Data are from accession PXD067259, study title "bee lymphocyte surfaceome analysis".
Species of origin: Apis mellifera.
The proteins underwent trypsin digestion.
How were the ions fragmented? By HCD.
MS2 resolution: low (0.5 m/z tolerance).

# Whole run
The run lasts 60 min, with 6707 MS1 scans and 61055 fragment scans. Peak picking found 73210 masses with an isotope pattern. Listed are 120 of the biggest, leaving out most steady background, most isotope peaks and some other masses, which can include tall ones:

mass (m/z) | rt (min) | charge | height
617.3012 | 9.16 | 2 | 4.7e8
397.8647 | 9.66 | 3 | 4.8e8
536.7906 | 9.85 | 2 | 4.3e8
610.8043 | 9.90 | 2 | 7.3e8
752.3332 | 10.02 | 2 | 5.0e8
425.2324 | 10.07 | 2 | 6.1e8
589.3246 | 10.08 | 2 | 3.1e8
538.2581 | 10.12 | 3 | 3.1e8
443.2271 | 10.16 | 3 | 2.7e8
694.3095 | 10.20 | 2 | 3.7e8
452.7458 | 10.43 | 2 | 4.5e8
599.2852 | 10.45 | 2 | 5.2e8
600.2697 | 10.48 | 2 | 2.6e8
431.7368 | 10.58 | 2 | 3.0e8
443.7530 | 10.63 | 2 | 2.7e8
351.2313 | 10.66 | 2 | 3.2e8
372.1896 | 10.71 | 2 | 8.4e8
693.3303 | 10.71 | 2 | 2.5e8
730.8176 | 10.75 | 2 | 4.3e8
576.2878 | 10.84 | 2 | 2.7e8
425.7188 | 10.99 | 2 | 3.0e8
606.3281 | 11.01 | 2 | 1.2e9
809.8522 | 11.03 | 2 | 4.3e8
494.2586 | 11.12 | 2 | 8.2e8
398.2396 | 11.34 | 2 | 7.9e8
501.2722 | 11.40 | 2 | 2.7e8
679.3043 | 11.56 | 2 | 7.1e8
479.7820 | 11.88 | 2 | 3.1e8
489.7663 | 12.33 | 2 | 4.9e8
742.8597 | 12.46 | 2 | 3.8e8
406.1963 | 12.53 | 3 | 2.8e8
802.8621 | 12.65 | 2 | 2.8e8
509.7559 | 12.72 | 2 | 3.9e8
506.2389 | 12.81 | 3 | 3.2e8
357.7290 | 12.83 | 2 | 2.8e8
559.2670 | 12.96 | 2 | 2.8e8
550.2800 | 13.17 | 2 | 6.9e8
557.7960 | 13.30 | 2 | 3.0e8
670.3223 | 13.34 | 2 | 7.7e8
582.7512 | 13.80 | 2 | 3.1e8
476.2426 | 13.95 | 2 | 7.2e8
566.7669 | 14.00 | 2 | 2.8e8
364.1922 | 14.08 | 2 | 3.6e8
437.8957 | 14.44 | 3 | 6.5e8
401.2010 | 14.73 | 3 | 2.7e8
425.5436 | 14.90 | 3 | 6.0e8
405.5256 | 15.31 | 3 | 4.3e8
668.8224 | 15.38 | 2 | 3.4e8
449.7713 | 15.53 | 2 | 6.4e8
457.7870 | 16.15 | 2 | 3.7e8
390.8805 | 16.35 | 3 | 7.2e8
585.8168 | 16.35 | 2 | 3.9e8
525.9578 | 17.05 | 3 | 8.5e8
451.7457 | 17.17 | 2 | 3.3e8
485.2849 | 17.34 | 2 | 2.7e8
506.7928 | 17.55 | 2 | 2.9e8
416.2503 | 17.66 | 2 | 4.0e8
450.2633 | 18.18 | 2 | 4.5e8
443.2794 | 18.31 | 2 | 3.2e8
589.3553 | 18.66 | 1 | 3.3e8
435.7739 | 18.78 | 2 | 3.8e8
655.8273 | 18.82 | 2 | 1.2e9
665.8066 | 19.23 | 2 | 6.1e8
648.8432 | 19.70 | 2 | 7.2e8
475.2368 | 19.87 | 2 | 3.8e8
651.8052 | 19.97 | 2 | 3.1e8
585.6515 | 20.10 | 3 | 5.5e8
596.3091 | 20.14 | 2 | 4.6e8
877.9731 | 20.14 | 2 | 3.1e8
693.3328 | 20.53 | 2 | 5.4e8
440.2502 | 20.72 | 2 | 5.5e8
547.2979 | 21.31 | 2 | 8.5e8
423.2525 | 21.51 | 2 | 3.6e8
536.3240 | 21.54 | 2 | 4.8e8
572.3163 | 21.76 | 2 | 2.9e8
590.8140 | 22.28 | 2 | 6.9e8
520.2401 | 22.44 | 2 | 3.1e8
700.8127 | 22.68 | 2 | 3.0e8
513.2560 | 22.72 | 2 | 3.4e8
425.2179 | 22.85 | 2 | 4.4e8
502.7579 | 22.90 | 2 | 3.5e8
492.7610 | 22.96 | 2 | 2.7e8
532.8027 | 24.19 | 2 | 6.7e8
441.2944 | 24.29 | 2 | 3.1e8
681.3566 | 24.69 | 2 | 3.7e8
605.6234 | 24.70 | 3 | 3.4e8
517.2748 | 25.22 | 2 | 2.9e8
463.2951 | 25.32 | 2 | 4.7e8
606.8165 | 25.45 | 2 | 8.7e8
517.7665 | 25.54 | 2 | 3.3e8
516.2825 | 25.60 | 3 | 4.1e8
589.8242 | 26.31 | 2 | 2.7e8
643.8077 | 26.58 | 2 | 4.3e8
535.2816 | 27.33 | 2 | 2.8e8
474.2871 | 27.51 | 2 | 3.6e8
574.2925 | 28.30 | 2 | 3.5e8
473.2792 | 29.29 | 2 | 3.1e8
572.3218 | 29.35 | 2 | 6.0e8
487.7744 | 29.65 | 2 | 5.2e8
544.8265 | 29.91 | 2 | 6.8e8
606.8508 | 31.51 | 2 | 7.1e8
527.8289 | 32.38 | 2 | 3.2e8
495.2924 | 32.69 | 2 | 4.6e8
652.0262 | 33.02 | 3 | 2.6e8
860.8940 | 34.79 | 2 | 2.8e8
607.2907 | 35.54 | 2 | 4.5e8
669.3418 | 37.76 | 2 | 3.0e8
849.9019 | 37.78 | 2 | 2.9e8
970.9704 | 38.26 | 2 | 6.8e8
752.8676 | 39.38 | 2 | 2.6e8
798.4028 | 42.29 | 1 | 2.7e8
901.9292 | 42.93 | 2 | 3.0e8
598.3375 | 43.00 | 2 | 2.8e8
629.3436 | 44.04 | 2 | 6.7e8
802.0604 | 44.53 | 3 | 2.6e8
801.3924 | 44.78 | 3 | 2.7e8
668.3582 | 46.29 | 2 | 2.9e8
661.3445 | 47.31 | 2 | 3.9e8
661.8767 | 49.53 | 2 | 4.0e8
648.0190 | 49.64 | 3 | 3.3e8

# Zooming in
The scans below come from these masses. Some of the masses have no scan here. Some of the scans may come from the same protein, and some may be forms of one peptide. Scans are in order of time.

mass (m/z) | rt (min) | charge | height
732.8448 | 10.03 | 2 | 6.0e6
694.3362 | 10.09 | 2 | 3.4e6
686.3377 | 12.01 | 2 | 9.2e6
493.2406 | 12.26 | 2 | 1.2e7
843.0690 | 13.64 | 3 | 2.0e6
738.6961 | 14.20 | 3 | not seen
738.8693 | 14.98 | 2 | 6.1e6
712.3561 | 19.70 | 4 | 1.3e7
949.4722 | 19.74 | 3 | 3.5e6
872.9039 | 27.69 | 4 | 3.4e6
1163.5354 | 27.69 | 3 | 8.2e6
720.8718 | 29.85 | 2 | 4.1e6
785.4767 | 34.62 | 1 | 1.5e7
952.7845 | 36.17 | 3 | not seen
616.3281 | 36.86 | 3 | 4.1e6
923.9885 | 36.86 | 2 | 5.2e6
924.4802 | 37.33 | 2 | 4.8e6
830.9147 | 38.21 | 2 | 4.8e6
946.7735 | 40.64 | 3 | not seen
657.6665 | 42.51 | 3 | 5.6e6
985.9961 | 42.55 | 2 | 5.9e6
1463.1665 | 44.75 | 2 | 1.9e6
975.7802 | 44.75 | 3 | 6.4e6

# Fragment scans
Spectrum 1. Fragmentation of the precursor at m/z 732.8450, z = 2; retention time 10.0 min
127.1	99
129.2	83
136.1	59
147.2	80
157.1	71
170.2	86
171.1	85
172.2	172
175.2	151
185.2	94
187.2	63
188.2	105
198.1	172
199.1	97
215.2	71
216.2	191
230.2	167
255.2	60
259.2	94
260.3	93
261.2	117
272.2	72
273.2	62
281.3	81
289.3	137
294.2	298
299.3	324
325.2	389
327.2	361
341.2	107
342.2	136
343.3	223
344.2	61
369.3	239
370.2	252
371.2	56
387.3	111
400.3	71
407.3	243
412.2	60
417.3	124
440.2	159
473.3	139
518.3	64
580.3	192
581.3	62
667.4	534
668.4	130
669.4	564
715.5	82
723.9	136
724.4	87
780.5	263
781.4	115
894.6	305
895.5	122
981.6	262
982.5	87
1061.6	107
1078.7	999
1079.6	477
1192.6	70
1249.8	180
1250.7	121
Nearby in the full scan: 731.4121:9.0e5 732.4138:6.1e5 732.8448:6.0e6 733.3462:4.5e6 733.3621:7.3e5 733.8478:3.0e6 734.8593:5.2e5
Candidate: QSGNPSNLSYQNR 99%
Fragment matches:
m/z 1078.7: y9
m/z 667.4: y5
m/z 1079.6: y9 iso1
m/z 894.6: y7
m/z 780.5: y6 or b8-H2O
m/z 981.6: y8
m/z 370.2: b4-NH3
m/z 369.3: b4-H2O
m/z 580.3: y4
m/z 216.2: b2
m/z 1249.8: y11
m/z 198.1: b2-H2O
m/z 175.2: y1
m/z 289.3: y2
m/z 723.9: parent-H2O++
m/z 417.3: y3
m/z 895.5: y7 iso1
m/z 1250.7: y11 iso1
m/z 387.3: b4
m/z 1061.6: y9-NH3
m/z 188.2: a2
m/z 982.5: y8 iso1
m/z 272.2: y2-NH3
m/z 157.1: y1-H2O
m/z 400.3: y3-NH3
m/z 1192.6: y10
m/z 581.3: y4 iso1
m/z 255.2: b3-H2O
m/z 136.1: imm Y
m/z 371.2: b4-NH3 iso1

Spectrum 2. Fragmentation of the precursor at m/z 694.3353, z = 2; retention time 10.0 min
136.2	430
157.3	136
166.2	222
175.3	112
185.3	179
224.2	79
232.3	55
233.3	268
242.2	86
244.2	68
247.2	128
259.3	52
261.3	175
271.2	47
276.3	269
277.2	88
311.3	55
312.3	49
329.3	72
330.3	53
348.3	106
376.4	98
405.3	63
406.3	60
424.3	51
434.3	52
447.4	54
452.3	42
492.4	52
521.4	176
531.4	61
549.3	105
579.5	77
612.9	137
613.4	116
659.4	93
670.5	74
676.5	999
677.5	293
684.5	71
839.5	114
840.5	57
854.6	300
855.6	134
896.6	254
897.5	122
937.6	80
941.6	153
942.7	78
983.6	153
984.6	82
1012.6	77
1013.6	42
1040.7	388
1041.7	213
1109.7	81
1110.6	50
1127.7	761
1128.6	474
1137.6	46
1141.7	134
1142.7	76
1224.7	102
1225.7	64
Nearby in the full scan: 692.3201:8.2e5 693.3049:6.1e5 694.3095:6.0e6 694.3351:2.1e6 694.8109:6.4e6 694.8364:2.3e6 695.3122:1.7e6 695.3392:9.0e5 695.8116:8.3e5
Candidate: VM(ox)EASPSPQNVGR 90%
Fragment matches:
m/z 1040.7: b10-NH3
m/z 854.6: y8
m/z 1041.7: b10-NH3 iso1
m/z 941.6: y9
m/z 157.3: y1-H2O
m/z 1141.7: y11
m/z 855.6: y8 iso1
m/z 247.2: b2
m/z 613.4: b6-H2O
m/z 175.3: y1
m/z 348.3: a3
m/z 376.4: b3
m/z 942.7: y9 iso1
m/z 1012.6: y10
m/z 1142.7: y11 iso1
m/z 670.5: y6
m/z 232.3: y2
m/z 447.4: b4
m/z 1013.6: y10 iso1

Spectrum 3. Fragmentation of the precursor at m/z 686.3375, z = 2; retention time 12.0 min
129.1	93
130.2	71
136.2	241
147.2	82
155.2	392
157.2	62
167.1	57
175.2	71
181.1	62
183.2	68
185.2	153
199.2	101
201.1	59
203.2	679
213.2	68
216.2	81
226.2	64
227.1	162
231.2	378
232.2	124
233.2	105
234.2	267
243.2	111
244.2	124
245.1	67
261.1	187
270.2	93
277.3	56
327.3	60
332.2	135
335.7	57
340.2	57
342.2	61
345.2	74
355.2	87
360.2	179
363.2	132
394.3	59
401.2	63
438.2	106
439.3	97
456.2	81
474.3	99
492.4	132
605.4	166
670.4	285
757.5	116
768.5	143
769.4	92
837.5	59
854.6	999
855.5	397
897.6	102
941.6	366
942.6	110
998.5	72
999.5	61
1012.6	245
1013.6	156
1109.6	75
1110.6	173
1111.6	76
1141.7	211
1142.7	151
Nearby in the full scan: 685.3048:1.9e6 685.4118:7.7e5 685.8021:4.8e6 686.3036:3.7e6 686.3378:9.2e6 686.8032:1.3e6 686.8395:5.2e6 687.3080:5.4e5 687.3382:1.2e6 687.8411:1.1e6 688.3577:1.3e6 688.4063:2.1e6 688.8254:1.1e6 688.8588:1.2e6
Against scan 2, the neutral mass is about 16.00 Da lighter. The peaks in common include that scan's y1, y2, y6, y8, y9, y10 and y11. Moved by the same mass: scan 2's b2 to 231.2, b3 to 360.2.
Candidate: VMEASPSPQNVGR 99%
Fragment matches:
m/z 854.6: y8
m/z 203.2: a2
m/z 855.5: y8 iso1
m/z 231.2: b2
m/z 941.6: y9
m/z 670.4: y6
m/z 1012.6: y10
m/z 1141.7: y11
m/z 360.2: b3
m/z 1013.6: y10 iso1
m/z 1142.7: y11 iso1
m/z 332.2: a3
m/z 232.2: y2
m/z 757.5: y7
m/z 942.6: y9 iso1
m/z 175.2: y1
m/z 213.2: b2-H2O
m/z 157.2: y1-H2O
m/z 342.2: b3-H2O
m/z 837.5: y8-NH3
m/z 335.7: y6++

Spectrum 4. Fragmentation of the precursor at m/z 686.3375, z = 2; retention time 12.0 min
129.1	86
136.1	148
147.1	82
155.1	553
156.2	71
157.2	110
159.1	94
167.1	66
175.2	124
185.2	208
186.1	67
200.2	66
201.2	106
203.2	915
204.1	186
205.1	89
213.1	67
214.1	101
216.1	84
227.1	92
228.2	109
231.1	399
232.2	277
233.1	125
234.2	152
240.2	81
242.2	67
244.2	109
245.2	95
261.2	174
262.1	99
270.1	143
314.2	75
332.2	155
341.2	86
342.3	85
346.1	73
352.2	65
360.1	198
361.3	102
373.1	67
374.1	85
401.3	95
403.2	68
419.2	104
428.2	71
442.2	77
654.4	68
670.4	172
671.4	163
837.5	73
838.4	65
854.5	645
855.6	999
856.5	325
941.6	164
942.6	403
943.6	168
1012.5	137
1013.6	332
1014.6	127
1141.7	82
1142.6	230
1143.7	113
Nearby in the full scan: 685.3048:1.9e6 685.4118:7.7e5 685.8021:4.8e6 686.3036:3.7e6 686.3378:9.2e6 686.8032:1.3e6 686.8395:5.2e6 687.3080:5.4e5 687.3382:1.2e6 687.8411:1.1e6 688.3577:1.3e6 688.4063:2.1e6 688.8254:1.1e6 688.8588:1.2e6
The same precursor as scan 3 and at about the same time. The peaks in common include scan 3's b3, y1, y2, y6, y8, y9, y10 and y11.
Candidate: VMEASPSPQNVGR 99%
Fragment matches:
m/z 203.2: a2
m/z 854.5: y8
m/z 231.1: b2
m/z 232.2: y2
m/z 360.1: b3
m/z 670.4: y6
m/z 941.6: y9
m/z 332.2: a3
m/z 1012.5: y10
m/z 175.2: y1
m/z 157.2: y1-H2O
m/z 1141.7: y11
m/z 314.2: y3-NH3
m/z 837.5: y8-NH3
m/z 403.2: a4
m/z 213.1: b2-H2O

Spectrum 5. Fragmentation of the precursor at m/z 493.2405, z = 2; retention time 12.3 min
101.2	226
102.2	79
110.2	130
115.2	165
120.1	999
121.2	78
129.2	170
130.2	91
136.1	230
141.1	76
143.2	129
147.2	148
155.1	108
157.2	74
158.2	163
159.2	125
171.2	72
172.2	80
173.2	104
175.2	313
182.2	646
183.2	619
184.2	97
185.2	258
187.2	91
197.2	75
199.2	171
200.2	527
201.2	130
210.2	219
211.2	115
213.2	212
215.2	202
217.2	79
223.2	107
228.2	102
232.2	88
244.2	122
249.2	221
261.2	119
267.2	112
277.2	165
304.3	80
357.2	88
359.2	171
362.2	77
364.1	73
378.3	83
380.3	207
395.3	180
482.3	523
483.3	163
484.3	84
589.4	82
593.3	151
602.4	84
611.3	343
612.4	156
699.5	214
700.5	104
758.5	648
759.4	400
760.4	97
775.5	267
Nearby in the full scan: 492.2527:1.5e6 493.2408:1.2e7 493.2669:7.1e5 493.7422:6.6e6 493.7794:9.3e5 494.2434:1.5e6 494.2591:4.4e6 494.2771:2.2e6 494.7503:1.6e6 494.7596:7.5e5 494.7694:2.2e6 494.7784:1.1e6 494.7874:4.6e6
Candidate: QVFESYGR 98%
Fragment matches:
m/z 120.1: imm F
m/z 758.5: y6
m/z 200.2: a2
m/z 482.3: y4
m/z 759.4: y6 iso1
m/z 611.3: y5
m/z 175.2: y1
m/z 136.1: imm Y
m/z 101.2: a1
m/z 210.2: b2-H2O
m/z 215.2: y2-NH3
m/z 395.3: y3
m/z 158.2: y1-NH3
m/z 483.3: y4 iso1
m/z 612.4: y5 iso1
m/z 593.3: y5-H2O
m/z 228.2: b2
m/z 357.2: b3-H2O
m/z 232.2: y2
m/z 378.3: y3-NH3
m/z 157.2: y1-H2O

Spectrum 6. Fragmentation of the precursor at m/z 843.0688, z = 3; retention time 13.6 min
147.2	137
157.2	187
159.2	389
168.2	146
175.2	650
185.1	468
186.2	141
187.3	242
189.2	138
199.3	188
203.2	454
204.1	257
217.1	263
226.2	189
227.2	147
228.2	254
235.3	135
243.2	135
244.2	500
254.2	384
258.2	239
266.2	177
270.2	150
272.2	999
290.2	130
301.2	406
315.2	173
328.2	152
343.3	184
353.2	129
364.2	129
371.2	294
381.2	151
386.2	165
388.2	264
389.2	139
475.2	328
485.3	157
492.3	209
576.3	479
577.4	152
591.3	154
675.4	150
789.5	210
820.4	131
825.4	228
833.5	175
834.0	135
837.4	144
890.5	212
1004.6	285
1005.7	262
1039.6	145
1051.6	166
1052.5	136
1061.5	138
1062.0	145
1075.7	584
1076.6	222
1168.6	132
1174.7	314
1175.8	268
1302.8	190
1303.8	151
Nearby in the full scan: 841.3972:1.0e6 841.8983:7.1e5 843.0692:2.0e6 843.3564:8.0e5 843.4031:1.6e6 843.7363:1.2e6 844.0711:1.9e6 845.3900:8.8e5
Candidate: TTSVQESEPEHQVANTNVTSSGPK 99%
Fragment matches:
m/z 272.2: b3-H2O
m/z 175.2: a2
m/z 1075.7: y11
m/z 244.2: y2
m/z 576.3: y6
m/z 185.1: b2-H2O
m/z 203.2: b2
m/z 301.2: y3
m/z 475.2: y5
m/z 1174.7: y12
m/z 371.2: b4-H2O or y4-NH3
m/z 1004.6: y10
m/z 1175.8: y12 iso1
m/z 388.2: y4
m/z 1076.6: y11 iso1
m/z 890.5: y9
m/z 789.5: y8
m/z 1302.8: y13
m/z 226.2: y2-H2O
m/z 833.5: y16++
m/z 577.4: y6 iso1
m/z 1303.8: y13 iso1
m/z 675.4: y7
m/z 837.4: parent-H2O+++
m/z 147.2: y1
m/z 290.2: b3

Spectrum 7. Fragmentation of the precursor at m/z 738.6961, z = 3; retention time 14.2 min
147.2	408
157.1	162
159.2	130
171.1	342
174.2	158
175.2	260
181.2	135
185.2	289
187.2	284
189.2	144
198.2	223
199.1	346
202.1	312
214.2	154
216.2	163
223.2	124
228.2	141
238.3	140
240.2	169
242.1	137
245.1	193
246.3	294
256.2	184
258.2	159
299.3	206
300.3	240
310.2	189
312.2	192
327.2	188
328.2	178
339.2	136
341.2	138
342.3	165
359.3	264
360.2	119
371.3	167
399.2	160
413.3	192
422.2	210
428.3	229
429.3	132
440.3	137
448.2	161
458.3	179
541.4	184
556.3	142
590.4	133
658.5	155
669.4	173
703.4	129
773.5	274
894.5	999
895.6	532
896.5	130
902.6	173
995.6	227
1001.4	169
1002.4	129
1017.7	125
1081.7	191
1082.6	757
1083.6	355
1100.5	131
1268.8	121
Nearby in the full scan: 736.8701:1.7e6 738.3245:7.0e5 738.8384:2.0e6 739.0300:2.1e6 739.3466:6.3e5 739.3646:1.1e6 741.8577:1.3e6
Candidate: NSGPTLSTSTSVSTPQQQTHR 98%
Fragment matches:
m/z 894.5: y7
m/z 1082.6: y9
m/z 895.6: y7 iso1
m/z 1083.6: y9 iso1
m/z 202.1: b2
m/z 773.5: b16++
m/z 175.2: y1
m/z 995.6: y8
m/z 312.2: y2
m/z 413.3: y3
m/z 541.4: y4
m/z 669.4: y5
m/z 399.2: y6++
m/z 174.2: a2
m/z 242.1: b3-NH3
m/z 339.2: b4-NH3
m/z 1268.8: y11

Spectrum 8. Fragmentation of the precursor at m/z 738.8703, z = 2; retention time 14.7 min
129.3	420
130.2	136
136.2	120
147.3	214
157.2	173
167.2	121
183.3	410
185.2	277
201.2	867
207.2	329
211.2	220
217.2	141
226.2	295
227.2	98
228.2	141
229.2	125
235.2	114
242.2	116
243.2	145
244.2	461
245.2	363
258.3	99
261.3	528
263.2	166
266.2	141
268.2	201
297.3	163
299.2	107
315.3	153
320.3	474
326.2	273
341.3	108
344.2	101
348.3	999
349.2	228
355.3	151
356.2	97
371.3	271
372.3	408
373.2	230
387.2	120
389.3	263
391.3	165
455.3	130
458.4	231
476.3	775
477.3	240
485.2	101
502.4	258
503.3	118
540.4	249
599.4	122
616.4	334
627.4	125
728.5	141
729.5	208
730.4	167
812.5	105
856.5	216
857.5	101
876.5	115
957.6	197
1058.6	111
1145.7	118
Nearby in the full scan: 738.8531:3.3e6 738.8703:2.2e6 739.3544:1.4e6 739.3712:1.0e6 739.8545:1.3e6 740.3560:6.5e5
Candidate: SFPSTTGATSPQAPK 99%
Fragment matches:
m/z 244.2: y2
m/z 129.3: y1-H2O
m/z 207.2: a2
m/z 226.2: y2-H2O
m/z 502.4: b5-H2O
m/z 540.4: y5
m/z 856.5: y9
m/z 147.3: y1
m/z 957.6: y10
m/z 391.3: a4 or y8-H2O++
m/z 297.3: y3-H2O
m/z 315.3: y3
m/z 728.5: y7
m/z 217.2: b2-H2O
m/z 627.4: y6
m/z 1145.7: y12
m/z 503.3: b5-H2O iso1
m/z 235.2: b2
m/z 1058.6: y11
m/z 857.5: y9 iso1

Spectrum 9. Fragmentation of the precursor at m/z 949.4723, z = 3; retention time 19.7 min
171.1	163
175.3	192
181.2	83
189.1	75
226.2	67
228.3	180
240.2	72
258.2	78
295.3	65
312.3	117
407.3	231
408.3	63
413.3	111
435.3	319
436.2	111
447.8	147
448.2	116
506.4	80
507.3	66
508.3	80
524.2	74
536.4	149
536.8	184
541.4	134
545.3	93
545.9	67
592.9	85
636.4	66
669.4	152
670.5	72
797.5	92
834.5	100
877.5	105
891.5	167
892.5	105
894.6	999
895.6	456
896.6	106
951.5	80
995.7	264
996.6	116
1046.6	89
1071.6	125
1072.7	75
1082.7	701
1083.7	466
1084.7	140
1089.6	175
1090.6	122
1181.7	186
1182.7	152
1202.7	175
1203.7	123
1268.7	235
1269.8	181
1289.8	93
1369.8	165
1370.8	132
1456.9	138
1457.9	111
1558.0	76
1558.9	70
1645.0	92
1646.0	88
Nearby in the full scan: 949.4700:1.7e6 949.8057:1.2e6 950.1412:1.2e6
Against scan 7, the neutral mass is about 632.33 Da heavier. Recurring here: that scan's y2, y3, y4, y5, y7, y8, y9 and y11. Moved by the same mass: that scan's b2 to 834.5 (b8 here).
Candidate: SPLHPTNSGPTLSTSTSVSTPQQQTHR 99%
Fragment matches:
m/z 894.6: y7
m/z 1082.7: y9
m/z 1083.7: y9 iso1
m/z 895.6: y7 iso1
m/z 435.3: b4
m/z 995.7: y8
m/z 1268.7: y11
m/z 407.3: a4
m/z 175.3: y1
m/z 1181.7: y10
m/z 1269.8: y11 iso1
m/z 1089.6: b11 or b22++
m/z 1202.7: b12
m/z 891.5: b9
m/z 1369.8: y12
m/z 669.4: y5
m/z 1182.7: y10 iso1
m/z 447.8: y7++
m/z 1456.9: y13
m/z 541.4: y4
m/z 1370.8: y12 iso1
m/z 1071.6: b11-H2O
m/z 1203.7: b12 iso1
m/z 312.3: y2
m/z 996.6: y8 iso1
m/z 413.3: y3
m/z 436.2: b4 iso1
m/z 1457.9: y13 iso1
m/z 892.5: b9 iso1
m/z 877.5: y7-NH3
m/z 834.5: b8
m/z 545.3: b11++
m/z 1289.8: b13
m/z 1645.0: y15
m/z 797.5: y6
m/z 1646.0: y15 iso1
m/z 1558.0: y14
m/z 670.5: y5 iso1
m/z 1558.9: y14 iso1
m/z 636.4: b13-H2O++
m/z 295.3: y2-NH3

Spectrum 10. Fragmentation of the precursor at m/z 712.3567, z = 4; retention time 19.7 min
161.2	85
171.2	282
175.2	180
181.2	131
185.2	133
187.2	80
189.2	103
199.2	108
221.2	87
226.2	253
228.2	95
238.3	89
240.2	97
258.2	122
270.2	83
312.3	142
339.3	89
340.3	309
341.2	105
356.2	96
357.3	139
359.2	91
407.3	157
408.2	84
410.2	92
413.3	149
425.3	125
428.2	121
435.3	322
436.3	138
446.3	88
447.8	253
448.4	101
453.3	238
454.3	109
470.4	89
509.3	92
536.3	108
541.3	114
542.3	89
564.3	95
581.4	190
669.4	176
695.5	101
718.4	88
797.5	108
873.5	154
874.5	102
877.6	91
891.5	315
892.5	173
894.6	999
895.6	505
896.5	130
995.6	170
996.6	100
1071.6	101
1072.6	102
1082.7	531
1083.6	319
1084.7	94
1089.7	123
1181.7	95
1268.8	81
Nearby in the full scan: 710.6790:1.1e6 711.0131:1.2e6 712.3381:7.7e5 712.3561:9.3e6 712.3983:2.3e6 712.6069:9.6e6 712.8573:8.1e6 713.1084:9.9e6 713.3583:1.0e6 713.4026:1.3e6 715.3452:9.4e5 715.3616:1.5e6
Same neutral mass as scan 9, at another charge and at about the same time. Shared peaks include scan 9's y5, y6, y7, y7++, y8, y9, y10 and y11.
Candidate: SPLHPTNSGPTLSTSTSVSTPQQQTHR 99%
Fragment matches:
m/z 894.6: y7
m/z 1082.7: y9
m/z 895.6: y7 iso1
m/z 435.3: b4
m/z 1083.6: y9 iso1
m/z 891.5: b9
m/z 447.8: y7++
m/z 175.2: y1
m/z 669.4: y5
m/z 892.5: b9 iso1
m/z 995.6: y8
m/z 407.3: a4
m/z 873.5: b9-H2O
m/z 413.3: y3
m/z 312.3: y2
m/z 185.2: b2
m/z 1089.7: b11 or b22++
m/z 541.3: y4
m/z 797.5: y6
m/z 1072.6: b11-NH3
m/z 1071.6: b11-H2O
m/z 996.6: y8 iso1
m/z 1181.7: y10
m/z 446.3: b9++
m/z 270.2: a3
m/z 1268.8: y11

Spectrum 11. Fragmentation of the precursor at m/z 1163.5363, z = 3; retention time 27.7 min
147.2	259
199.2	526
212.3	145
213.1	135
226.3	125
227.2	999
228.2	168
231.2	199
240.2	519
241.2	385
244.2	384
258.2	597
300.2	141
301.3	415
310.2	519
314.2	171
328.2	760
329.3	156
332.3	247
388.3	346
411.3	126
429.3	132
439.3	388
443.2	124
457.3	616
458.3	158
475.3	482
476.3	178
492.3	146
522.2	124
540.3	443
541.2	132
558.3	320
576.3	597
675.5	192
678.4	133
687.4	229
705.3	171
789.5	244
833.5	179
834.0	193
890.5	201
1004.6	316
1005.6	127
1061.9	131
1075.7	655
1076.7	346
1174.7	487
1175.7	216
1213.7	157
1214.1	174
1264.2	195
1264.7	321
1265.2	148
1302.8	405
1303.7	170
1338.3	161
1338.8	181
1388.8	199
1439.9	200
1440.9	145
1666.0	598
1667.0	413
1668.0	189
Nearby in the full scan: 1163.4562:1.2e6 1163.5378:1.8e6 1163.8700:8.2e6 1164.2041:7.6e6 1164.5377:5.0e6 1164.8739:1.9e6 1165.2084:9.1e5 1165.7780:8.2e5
Compared with scan 6, this peptide measures about 961.40 Da heavier. The peaks in common include that scan's y7, y8, y9, y10, y11, y12, y13 and y16++.
Candidate: EQPETETFTTSVQESEPEHQVANTNVTSSGPK 99%
Fragment matches:
m/z 227.2: y2-NH3
m/z 1075.7: y11
m/z 457.3: y5-H2O
m/z 1666.0: y16
m/z 258.2: b2
m/z 576.3: y6
m/z 240.2: b2-H2O
m/z 1174.7: y12
m/z 475.3: y5
m/z 301.3: y3
m/z 1667.0: y16 iso1
m/z 1302.8: y13
m/z 244.2: y2
m/z 388.3: y4
m/z 1076.7: y11 iso1
m/z 1004.6: y10
m/z 147.2: y1
m/z 789.5: y8
m/z 1175.7: y12 iso1
m/z 890.5: y9
m/z 1439.9: y14
m/z 1264.2: y24++
m/z 675.5: y7
m/z 833.5: y16++
m/z 476.3: y5 iso1
m/z 1303.7: y13 iso1
m/z 1213.7: y23++
m/z 1440.9: y14 iso1
m/z 1005.6: y10 iso1
m/z 226.3: y2-H2O

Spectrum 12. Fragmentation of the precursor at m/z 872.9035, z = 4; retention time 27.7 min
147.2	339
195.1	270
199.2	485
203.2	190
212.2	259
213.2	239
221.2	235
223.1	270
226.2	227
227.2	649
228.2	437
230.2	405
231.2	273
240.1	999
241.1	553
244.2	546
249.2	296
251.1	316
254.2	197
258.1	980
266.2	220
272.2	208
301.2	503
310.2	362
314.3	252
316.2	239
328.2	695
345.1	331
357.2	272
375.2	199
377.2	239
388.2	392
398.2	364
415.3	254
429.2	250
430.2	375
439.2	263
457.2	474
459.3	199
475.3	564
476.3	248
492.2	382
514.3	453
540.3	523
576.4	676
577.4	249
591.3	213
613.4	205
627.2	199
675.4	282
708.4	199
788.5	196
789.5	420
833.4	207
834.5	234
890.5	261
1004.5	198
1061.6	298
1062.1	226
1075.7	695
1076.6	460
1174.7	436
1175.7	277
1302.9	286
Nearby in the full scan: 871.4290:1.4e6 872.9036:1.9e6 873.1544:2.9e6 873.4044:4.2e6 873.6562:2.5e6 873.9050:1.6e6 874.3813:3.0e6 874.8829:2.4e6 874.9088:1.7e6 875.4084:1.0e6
Same neutral mass as scan 11, in a different charge state and at about the same time. The peaks in common include scan 11's y7, y8, y9, y10, y11, y12, y13 and y16++.
Candidate: EQPETETFTTSVQESEPEHQVANTNVTSSGPK 90%
Fragment matches:
m/z 240.1: b2-H2O
m/z 258.1: b2
m/z 1075.7: y11
m/z 576.4: y6
m/z 227.2: y2-NH3
m/z 475.3: y5
m/z 244.2: y2
m/z 301.2: y3
m/z 1076.6: y11 iso1
m/z 1174.7: y12
m/z 789.5: y8
m/z 230.2: a2
m/z 388.2: y4
m/z 147.2: y1
m/z 1302.9: y13
m/z 675.4: y7
m/z 1175.7: y12 iso1
m/z 890.5: y9
m/z 577.4: y6 iso1
m/z 476.3: y5 iso1
m/z 226.2: y2-H2O
m/z 833.4: y16++
m/z 1004.5: y10

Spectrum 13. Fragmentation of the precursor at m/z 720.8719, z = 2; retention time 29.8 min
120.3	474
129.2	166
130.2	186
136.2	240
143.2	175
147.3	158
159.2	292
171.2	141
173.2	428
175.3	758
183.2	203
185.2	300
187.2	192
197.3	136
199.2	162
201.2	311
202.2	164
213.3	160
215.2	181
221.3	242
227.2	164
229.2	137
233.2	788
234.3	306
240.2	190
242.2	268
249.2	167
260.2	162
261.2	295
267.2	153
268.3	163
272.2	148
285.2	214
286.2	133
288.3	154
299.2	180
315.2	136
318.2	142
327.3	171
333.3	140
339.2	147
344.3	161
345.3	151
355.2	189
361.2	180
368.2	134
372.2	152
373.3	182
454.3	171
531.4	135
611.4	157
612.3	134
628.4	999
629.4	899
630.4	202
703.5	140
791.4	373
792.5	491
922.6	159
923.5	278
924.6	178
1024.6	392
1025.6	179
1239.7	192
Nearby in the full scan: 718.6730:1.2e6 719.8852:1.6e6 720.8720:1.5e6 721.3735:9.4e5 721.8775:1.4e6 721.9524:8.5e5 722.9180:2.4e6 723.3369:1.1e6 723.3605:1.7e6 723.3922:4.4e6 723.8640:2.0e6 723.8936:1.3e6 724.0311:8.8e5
Candidate: FITFEDQQVVSK 45% / something else 55%
Fragment matches:
m/z 233.2: a2
m/z 261.2: b2
m/z 344.3: b3-H2O
m/z 147.3: y1
m/z 333.3: y3
m/z 315.2: y3-H2O

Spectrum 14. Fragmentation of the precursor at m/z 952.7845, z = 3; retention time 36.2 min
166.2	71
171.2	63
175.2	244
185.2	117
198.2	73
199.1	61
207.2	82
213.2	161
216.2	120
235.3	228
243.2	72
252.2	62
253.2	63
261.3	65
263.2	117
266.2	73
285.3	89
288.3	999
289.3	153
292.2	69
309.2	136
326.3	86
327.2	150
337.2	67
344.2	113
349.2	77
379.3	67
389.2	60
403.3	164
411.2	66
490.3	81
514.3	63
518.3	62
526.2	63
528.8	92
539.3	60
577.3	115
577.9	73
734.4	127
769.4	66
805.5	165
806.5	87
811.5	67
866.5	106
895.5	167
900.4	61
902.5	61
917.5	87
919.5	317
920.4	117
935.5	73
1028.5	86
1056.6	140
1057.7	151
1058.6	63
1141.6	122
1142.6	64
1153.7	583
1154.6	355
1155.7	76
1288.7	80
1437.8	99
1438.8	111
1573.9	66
Candidate: QSQYSDAHQLFLGNLPHNASEDDLR selected as M+1 98%
Fragment matches:
m/z 288.3: y2
m/z 1153.7: y10
m/z 1154.6: y10 iso1
m/z 919.5: y8
m/z 175.2: y1
m/z 805.5: y7
m/z 403.3: y3
m/z 327.2: b3-NH3
m/z 1056.6: y9
m/z 734.4: y6
m/z 1141.6: b10-NH3
m/z 216.2: b2
m/z 920.4: y8 iso1
m/z 577.3: b5-NH3 or y10++
m/z 344.2: b3
m/z 1438.8: y13 iso1
m/z 1437.8: y13
m/z 528.8: y9++
m/z 917.5: b8
m/z 806.5: y7 iso1
m/z 326.3: b3-H2O
m/z 1028.5: b9-NH3
m/z 490.3: b4-NH3
m/z 1288.7: b11-NH3
m/z 198.2: b2-H2O
m/z 1142.6: b10-NH3 iso1
m/z 518.3: y4
m/z 902.5: y8-NH3

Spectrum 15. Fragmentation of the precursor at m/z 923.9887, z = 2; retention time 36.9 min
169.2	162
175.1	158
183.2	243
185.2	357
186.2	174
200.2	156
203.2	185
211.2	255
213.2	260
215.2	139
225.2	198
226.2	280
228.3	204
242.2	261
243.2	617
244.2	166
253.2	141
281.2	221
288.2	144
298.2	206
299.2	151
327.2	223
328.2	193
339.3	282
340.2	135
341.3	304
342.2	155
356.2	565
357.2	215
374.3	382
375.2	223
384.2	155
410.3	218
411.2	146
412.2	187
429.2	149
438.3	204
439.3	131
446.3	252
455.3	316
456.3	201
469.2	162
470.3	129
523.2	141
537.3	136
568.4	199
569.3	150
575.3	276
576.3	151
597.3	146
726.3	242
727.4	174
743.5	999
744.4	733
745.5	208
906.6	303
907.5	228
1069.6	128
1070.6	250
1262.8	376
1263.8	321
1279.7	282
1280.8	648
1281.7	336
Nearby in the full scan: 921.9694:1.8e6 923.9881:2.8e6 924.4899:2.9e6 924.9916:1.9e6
Candidate: VLQNLPIYYPAENGQK 99%
Fragment matches:
m/z 743.5: y7
m/z 185.2: a2
m/z 455.3: b4
m/z 341.3: b3
m/z 906.6: y8
m/z 1279.7: y11
m/z 575.3: y5
m/z 213.2: b2
m/z 446.3: y4
m/z 438.3: b4-NH3
m/z 568.4: b5
m/z 1069.6: y9

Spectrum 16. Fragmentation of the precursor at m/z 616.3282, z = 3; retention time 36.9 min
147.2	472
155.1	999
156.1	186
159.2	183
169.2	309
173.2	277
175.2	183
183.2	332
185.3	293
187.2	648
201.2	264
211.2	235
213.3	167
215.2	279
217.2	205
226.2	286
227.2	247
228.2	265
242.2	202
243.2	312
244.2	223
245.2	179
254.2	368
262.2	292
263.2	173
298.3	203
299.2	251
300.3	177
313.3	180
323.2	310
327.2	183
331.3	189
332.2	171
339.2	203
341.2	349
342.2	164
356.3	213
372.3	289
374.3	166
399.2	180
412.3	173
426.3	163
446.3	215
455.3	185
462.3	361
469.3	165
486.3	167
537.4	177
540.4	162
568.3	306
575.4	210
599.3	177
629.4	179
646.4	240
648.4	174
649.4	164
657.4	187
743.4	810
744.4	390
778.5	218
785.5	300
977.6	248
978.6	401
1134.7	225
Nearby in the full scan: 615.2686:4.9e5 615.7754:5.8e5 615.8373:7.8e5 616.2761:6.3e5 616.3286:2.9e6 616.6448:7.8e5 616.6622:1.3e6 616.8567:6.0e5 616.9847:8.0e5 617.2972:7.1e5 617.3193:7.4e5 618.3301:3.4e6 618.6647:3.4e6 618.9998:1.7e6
The same neutral mass as scan 15, at another charge and at about the same time. The peaks in common include that scan's b2, b3, b4, b5, y4, y5 and y7.
Candidate: VLQNLPIYYPAENGQK 99%
Fragment matches:
m/z 743.4: y7
m/z 147.2: y1
m/z 744.4: y7 iso1
m/z 462.3: b8-H2O++
m/z 341.2: b3
m/z 323.2: b3-H2O
m/z 568.3: b5
m/z 185.3: a2
m/z 372.3: y7++
m/z 646.4: y6
m/z 778.5: b7
m/z 446.3: y4
m/z 575.4: y5
m/z 455.3: b4
m/z 313.3: a3
m/z 648.4: b6-NH3
m/z 213.3: b2

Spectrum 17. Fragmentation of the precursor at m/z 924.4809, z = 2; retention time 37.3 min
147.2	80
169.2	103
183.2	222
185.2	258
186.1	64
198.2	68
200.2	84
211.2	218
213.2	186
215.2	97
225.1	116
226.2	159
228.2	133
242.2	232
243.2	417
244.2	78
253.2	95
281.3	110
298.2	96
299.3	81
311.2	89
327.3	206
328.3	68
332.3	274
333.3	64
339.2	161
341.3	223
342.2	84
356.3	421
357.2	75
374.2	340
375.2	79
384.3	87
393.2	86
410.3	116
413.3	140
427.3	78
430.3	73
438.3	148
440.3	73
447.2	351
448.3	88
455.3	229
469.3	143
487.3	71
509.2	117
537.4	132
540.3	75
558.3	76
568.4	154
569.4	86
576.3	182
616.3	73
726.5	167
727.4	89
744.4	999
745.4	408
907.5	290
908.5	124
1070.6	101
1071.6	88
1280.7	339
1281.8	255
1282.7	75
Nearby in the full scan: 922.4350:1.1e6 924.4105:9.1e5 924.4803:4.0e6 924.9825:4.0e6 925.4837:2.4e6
Compared with scan 15, the neutral mass is about 0.98 Da heavier. Recurring here: scan 15's b2, b3, b4 and b5.
Candidate: VLQNLPIYYPAEN(deam)GQK 95%
Fragment matches:
m/z 744.4: y7
m/z 745.4: y7 iso1
m/z 447.2: y4
m/z 1280.7: y11
m/z 907.5: y8
m/z 332.3: y3
m/z 185.2: a2
m/z 1281.8: y11 iso1
m/z 455.3: b4
m/z 341.3: b3
m/z 213.2: b2
m/z 576.3: y5
m/z 726.5: y7-H2O
m/z 568.4: b5
m/z 438.3: b4-NH3
m/z 908.5: y8 iso1
m/z 1070.6: y9
m/z 448.3: y4 iso1
m/z 147.2: y1
m/z 427.3: a4
m/z 558.3: y5-H2O
m/z 540.3: a5
m/z 430.3: y4-NH3

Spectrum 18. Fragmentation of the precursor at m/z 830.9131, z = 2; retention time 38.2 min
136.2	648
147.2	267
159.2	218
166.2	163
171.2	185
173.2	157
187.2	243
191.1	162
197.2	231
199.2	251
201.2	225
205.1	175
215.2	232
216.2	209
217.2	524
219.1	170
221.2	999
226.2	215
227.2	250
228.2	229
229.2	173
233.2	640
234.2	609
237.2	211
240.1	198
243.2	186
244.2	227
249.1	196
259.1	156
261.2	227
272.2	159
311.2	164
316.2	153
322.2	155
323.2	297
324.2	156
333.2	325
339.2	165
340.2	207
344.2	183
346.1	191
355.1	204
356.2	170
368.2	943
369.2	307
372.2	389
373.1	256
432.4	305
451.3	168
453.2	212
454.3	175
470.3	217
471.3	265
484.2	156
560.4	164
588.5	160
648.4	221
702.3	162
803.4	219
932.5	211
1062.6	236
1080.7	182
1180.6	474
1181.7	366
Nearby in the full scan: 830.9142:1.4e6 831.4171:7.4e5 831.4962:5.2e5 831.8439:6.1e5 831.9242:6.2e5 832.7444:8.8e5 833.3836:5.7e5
Candidate: YGFITFEDQQVVSK 99%
Fragment matches:
m/z 221.2: b2
m/z 368.2: b3
m/z 234.2: y2
m/z 217.2: y2-NH3
m/z 1180.6: y10
m/z 1181.7: y10 iso1
m/z 333.2: y3
m/z 369.2: b3 iso1
m/z 432.4: y4
m/z 147.2: y1
m/z 803.4: y7
m/z 453.2: a4
m/z 932.5: y8
m/z 340.2: a3
m/z 560.4: y5

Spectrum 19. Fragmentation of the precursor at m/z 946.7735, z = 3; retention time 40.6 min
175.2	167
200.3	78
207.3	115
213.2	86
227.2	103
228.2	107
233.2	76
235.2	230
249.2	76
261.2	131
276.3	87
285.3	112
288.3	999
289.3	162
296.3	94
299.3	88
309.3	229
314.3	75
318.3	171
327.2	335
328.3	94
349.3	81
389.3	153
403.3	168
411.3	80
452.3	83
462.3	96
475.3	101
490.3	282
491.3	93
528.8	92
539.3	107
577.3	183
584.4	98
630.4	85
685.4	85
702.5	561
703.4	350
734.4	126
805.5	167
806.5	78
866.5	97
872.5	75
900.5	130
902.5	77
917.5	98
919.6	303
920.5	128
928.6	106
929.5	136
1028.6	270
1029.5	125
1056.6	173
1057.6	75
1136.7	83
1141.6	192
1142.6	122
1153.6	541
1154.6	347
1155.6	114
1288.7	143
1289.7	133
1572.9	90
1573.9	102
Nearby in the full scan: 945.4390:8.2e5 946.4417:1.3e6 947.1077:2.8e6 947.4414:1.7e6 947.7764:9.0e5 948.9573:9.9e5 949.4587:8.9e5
Candidate: (pyro)-QSQYSDAHQLFLGNLPHNASEDDLR 99%
Fragment matches:
m/z 288.3: y2
m/z 702.5: b19+++
m/z 1153.6: y10
m/z 1154.6: y10 iso1
m/z 327.2: b3
m/z 919.6: y8
m/z 490.3: b4
m/z 1028.6: b9
m/z 309.3: b3-H2O
m/z 1141.6: b10
m/z 577.3: b5
m/z 1056.6: y9
m/z 403.3: y3
m/z 175.2: y1
m/z 805.5: y7
m/z 1288.7: b11
m/z 1289.7: b11 iso1
m/z 900.5: b8
m/z 920.5: y8 iso1
m/z 734.4: y6
m/z 1029.5: b9 iso1
m/z 1142.6: b10 iso1
m/z 1573.9: b14 iso1
m/z 462.3: a4
m/z 491.3: b4 iso1
m/z 528.8: y9++
m/z 1572.9: b14
m/z 299.3: a3
m/z 630.4: y5-NH3
m/z 806.5: y7 iso1
m/z 902.5: y8-NH3
m/z 872.5: a8
m/z 1057.6: y9 iso1

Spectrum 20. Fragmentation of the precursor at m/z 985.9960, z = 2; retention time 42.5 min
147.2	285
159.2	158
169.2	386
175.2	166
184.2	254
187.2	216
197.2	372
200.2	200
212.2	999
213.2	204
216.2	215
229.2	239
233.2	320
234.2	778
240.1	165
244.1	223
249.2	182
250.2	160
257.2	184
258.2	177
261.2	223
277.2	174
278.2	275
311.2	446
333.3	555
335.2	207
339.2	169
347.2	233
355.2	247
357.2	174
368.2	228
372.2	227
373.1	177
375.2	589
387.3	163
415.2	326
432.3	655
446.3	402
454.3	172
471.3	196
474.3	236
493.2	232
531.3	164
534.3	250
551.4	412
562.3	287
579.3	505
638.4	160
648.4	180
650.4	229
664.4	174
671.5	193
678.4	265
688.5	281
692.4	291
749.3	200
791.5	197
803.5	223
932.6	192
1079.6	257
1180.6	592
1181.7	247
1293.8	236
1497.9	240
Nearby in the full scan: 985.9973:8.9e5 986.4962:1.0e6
Relative to scan 18, this peptide measures about 310.17 Da heavier. The peaks in common include that scan's y1, y2, y3, y4, y7, y8 and y10. Moved by the same mass: scan 18's b2 to 531.3 (b5 here), b3 to 678.4 (b6 here).
Candidate: VPNYGFITFEDQQVVSK 99%
Fragment matches:
m/z 234.2: y2
m/z 432.3: y4
m/z 1180.6: y10
m/z 333.3: y3
m/z 311.2: b3
m/z 446.3: a4
m/z 169.2: a2
m/z 197.2: b2
m/z 147.2: y1
m/z 688.5: y6
m/z 678.4: b6
m/z 1079.6: y9
m/z 1181.7: y10 iso1
m/z 1497.9: y13
m/z 1293.8: y11
m/z 474.3: b4
m/z 650.4: a6
m/z 803.5: y7
m/z 216.2: y2-H2O
m/z 791.5: b7
m/z 671.5: y6-NH3
m/z 932.6: y8
m/z 531.3: b5

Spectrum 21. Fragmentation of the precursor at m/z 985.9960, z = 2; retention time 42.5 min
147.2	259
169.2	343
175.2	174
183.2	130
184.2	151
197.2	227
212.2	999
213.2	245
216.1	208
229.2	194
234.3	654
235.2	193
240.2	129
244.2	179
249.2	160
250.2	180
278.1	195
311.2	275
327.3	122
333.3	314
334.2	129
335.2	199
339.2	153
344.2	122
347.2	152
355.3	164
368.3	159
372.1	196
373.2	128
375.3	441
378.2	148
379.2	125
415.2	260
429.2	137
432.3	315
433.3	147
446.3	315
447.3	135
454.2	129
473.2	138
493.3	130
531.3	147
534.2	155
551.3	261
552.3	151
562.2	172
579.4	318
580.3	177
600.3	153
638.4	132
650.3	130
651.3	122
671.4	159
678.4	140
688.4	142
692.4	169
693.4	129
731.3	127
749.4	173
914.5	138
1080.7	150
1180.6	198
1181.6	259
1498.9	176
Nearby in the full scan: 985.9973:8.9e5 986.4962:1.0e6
The same precursor as scan 20 and at about the same time. The peaks in common include scan 20's b5, b6, y1, y2, y3, y4, y6 and y10.
Candidate: VPNYGFITFEDQQVVSK 99%
Fragment matches:
m/z 234.3: y2
m/z 169.2: a2
m/z 432.3: y4
m/z 446.3: a4
m/z 333.3: y3
m/z 311.2: b3
m/z 147.2: y1
m/z 197.2: b2
m/z 1180.6: y10
m/z 749.4: y13++
m/z 671.4: y6-NH3
m/z 531.3: b5
m/z 688.4: y6
m/z 678.4: b6
m/z 914.5: y8-H2O
m/z 650.3: a6

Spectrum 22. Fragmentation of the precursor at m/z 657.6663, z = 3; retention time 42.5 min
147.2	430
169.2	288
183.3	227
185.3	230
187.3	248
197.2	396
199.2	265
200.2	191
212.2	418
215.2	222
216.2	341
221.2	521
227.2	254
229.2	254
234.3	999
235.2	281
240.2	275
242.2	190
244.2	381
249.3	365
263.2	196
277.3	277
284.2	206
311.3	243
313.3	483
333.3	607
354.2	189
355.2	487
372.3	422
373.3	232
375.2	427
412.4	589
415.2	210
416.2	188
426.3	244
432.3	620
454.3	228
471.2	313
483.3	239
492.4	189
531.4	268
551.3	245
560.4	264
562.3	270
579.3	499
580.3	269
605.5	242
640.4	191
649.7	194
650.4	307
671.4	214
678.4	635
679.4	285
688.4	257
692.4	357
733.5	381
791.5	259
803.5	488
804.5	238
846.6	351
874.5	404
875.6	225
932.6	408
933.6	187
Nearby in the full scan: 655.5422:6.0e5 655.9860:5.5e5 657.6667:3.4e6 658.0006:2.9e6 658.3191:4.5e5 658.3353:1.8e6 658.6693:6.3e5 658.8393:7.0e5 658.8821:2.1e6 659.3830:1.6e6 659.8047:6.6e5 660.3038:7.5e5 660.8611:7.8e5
Same neutral mass as scan 20, at another charge and at about the same time. Shared peaks include scan 20's b7, y1, y2, y3, y4, y6, y7 and y8.
Candidate: VPNYGFITFEDQQVVSK 99%
Fragment matches:
m/z 234.3: y2
m/z 678.4: b6
m/z 432.3: y4
m/z 333.3: y3
m/z 803.5: y7
m/z 147.2: y1
m/z 932.6: y8
m/z 197.2: b2
m/z 169.2: a2
m/z 679.4: b6 iso1
m/z 531.4: b5
m/z 560.4: y5
m/z 791.5: b7
m/z 688.4: y6
m/z 311.3: b3
m/z 804.5: y7 iso1
m/z 671.4: y6-NH3
m/z 933.6: y8 iso1

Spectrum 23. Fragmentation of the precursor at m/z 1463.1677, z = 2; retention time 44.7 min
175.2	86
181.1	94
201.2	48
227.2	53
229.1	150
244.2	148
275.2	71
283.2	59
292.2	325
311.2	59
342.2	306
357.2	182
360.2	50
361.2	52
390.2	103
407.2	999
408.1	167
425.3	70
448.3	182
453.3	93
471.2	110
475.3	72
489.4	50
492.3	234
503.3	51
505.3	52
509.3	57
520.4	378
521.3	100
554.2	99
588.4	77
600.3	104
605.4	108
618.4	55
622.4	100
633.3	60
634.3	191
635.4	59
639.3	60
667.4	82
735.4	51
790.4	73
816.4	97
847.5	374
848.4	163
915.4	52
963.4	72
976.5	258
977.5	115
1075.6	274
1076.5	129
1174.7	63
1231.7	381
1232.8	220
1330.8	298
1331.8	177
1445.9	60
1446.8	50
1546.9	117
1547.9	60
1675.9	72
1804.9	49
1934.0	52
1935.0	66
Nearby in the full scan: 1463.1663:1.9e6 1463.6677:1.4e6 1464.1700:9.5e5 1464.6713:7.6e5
Candidate: YQDLIFPDEEETDVGVVEGGVGESGER 99%
Fragment matches:
m/z 407.2: b3
m/z 1231.7: y13
m/z 520.4: b4
m/z 847.5: y9
m/z 292.2: b2
m/z 1330.8: y14
m/z 1075.6: y11
m/z 976.5: y10
m/z 492.3: a4
m/z 1232.8: y13 iso1
m/z 634.3: y6
m/z 448.3: y4
m/z 1331.8: y14 iso1
m/z 408.1: b3 iso1
m/z 848.4: y9 iso1
m/z 1076.5: y11 iso1
m/z 1546.9: y16
m/z 977.5: y10 iso1
m/z 605.4: a5
m/z 390.2: b3-NH3
m/z 521.3: b4 iso1
m/z 175.2: y1
m/z 790.4: y8
m/z 1675.9: y17
m/z 275.2: b2-NH3
m/z 1935.0: y19 iso1
m/z 1174.7: y12
m/z 633.3: b5
m/z 1547.9: y16 iso1
m/z 1445.9: y15
m/z 635.4: y6 iso1
m/z 361.2: y3
m/z 1934.0: y19
m/z 503.3: b4-NH3
m/z 1446.8: y15 iso1
m/z 1804.9: y18

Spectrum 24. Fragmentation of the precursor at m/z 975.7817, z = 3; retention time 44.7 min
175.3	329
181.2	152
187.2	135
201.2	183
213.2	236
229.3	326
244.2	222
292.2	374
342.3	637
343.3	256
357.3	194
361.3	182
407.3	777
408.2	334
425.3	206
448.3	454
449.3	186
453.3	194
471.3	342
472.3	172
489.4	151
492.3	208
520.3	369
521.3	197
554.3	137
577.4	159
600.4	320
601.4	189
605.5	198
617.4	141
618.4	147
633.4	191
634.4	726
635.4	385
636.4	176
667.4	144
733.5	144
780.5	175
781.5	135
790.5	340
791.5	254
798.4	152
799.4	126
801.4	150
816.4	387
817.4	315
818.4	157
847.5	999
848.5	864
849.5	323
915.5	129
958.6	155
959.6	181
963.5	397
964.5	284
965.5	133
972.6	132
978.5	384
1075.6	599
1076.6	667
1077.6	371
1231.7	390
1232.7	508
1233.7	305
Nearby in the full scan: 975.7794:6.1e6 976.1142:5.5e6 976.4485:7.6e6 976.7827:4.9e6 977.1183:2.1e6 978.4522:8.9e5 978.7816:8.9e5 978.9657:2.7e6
Same neutral mass as scan 23, at another charge and at about the same time. The peaks in common include that scan's y1, y3, y4, y6, y8, y9, y11 and y13.
Candidate: YQDLIFPDEEETDVGVVEGGVGESGER 99%
Fragment matches:
m/z 847.5: y9
m/z 407.3: b3
m/z 634.4: y6
m/z 1075.6: y11
m/z 448.3: y4
m/z 1231.7: y13
m/z 635.4: y6 iso1
m/z 292.2: b2
m/z 520.3: b4
m/z 790.5: y8
m/z 175.3: y1
m/z 492.3: a4
m/z 605.5: a5
m/z 633.4: b5
m/z 449.3: y4 iso1
m/z 361.3: y3
m/z 780.5: b6
m/z 577.4: y5
m/z 958.6: y10-H2O or y19-H2O++
m/z 181.2: y3++
m/z 798.4: b13++
m/z 733.5: y7
m/z 617.4: y6-NH3

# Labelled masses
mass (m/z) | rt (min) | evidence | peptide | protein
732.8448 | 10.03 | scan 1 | QSGNPSNLSYQNR | Ras GTPase-activating protein-binding protein 2 (A0A7M7R9S3)
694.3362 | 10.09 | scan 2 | VM(ox)EASPSPQNVGR | Ras GTPase-activating protein-binding protein 2 (A0A7M7R9S3)
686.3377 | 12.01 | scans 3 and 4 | VMEASPSPQNVGR | Ras GTPase-activating protein-binding protein 2 (A0A7M7R9S3)
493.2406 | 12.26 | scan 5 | QVFESYGR | Ras GTPase-activating protein-binding protein 2 (A0A7M7R9S3)
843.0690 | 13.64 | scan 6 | TTSVQESEPEHQVANTNVTSSGPK | Ras GTPase-activating protein-binding protein 2 (A0A7M7R9S3)
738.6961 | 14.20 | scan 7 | NSGPTLSTSTSVSTPQQQTHR | Ras GTPase-activating protein-binding protein 2 (A0A7M7R9S3)
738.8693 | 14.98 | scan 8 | SFPSTTGATSPQAPK | Ras GTPase-activating protein-binding protein 2 (A0A7M7R9S3)
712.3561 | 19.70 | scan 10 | SPLHPTNSGPTLSTSTSVSTPQQQTHR | Ras GTPase-activating protein-binding protein 2 (A0A7M7R9S3)
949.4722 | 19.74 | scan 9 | SPLHPTNSGPTLSTSTSVSTPQQQTHR | Ras GTPase-activating protein-binding protein 2 (A0A7M7R9S3)
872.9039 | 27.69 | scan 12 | EQPETETFTTSVQESEPEHQVANTNVTSSGPK | Ras GTPase-activating protein-binding protein 2 (A0A7M7R9S3)
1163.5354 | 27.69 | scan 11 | EQPETETFTTSVQESEPEHQVANTNVTSSGPK | Ras GTPase-activating protein-binding protein 2 (A0A7M7R9S3)
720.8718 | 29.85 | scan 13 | FITFEDQQVVSK (only a guess) | Ras GTPase-activating protein-binding protein 2 (A0A7M7R9S3), if the peptide is right
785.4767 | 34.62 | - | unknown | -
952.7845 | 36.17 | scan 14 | QSQYSDAHQLFLGNLPHNASEDDLR selected as M+1 | Ras GTPase-activating protein-binding protein 2 (A0A7M7R9S3)
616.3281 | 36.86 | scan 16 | VLQNLPIYYPAENGQK | Ras GTPase-activating protein-binding protein 2 (A0A7M7R9S3)
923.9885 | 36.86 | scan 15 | VLQNLPIYYPAENGQK | Ras GTPase-activating protein-binding protein 2 (A0A7M7R9S3)
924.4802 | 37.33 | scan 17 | VLQNLPIYYPAEN(deam)GQK | Ras GTPase-activating protein-binding protein 2 (A0A7M7R9S3)
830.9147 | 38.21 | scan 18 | YGFITFEDQQVVSK | Ras GTPase-activating protein-binding protein 2 (A0A7M7R9S3)
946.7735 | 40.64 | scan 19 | (pyro)-QSQYSDAHQLFLGNLPHNASEDDLR | Ras GTPase-activating protein-binding protein 2 (A0A7M7R9S3)
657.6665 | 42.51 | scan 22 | VPNYGFITFEDQQVVSK | Ras GTPase-activating protein-binding protein 2 (A0A7M7R9S3)
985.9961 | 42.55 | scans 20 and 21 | VPNYGFITFEDQQVVSK | Ras GTPase-activating protein-binding protein 2 (A0A7M7R9S3)
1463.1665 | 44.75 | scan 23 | YQDLIFPDEEETDVGVVEGGVGESGER | Ras GTPase-activating protein-binding protein 2 (A0A7M7R9S3)
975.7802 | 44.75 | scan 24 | YQDLIFPDEEETDVGVVEGGVGESGER | Ras GTPase-activating protein-binding protein 2 (A0A7M7R9S3)

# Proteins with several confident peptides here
- Scans 1, 2, 3, 4, 5, 6, 7, 8, 9, 10, 11, 12, 14, 15, 16, 17, 18, 19, 20, 21, 22, 23 and 24: 13 peptides of Ras GTPase-activating protein-binding protein 2 (551602, A0A7M7R9S3). These scans cover residues 2-14, 131-157, 305-336, 344-358, 375-401, 434-466, 491-523 and 601-613 of its 614 residues. Scan 13 may belong here too.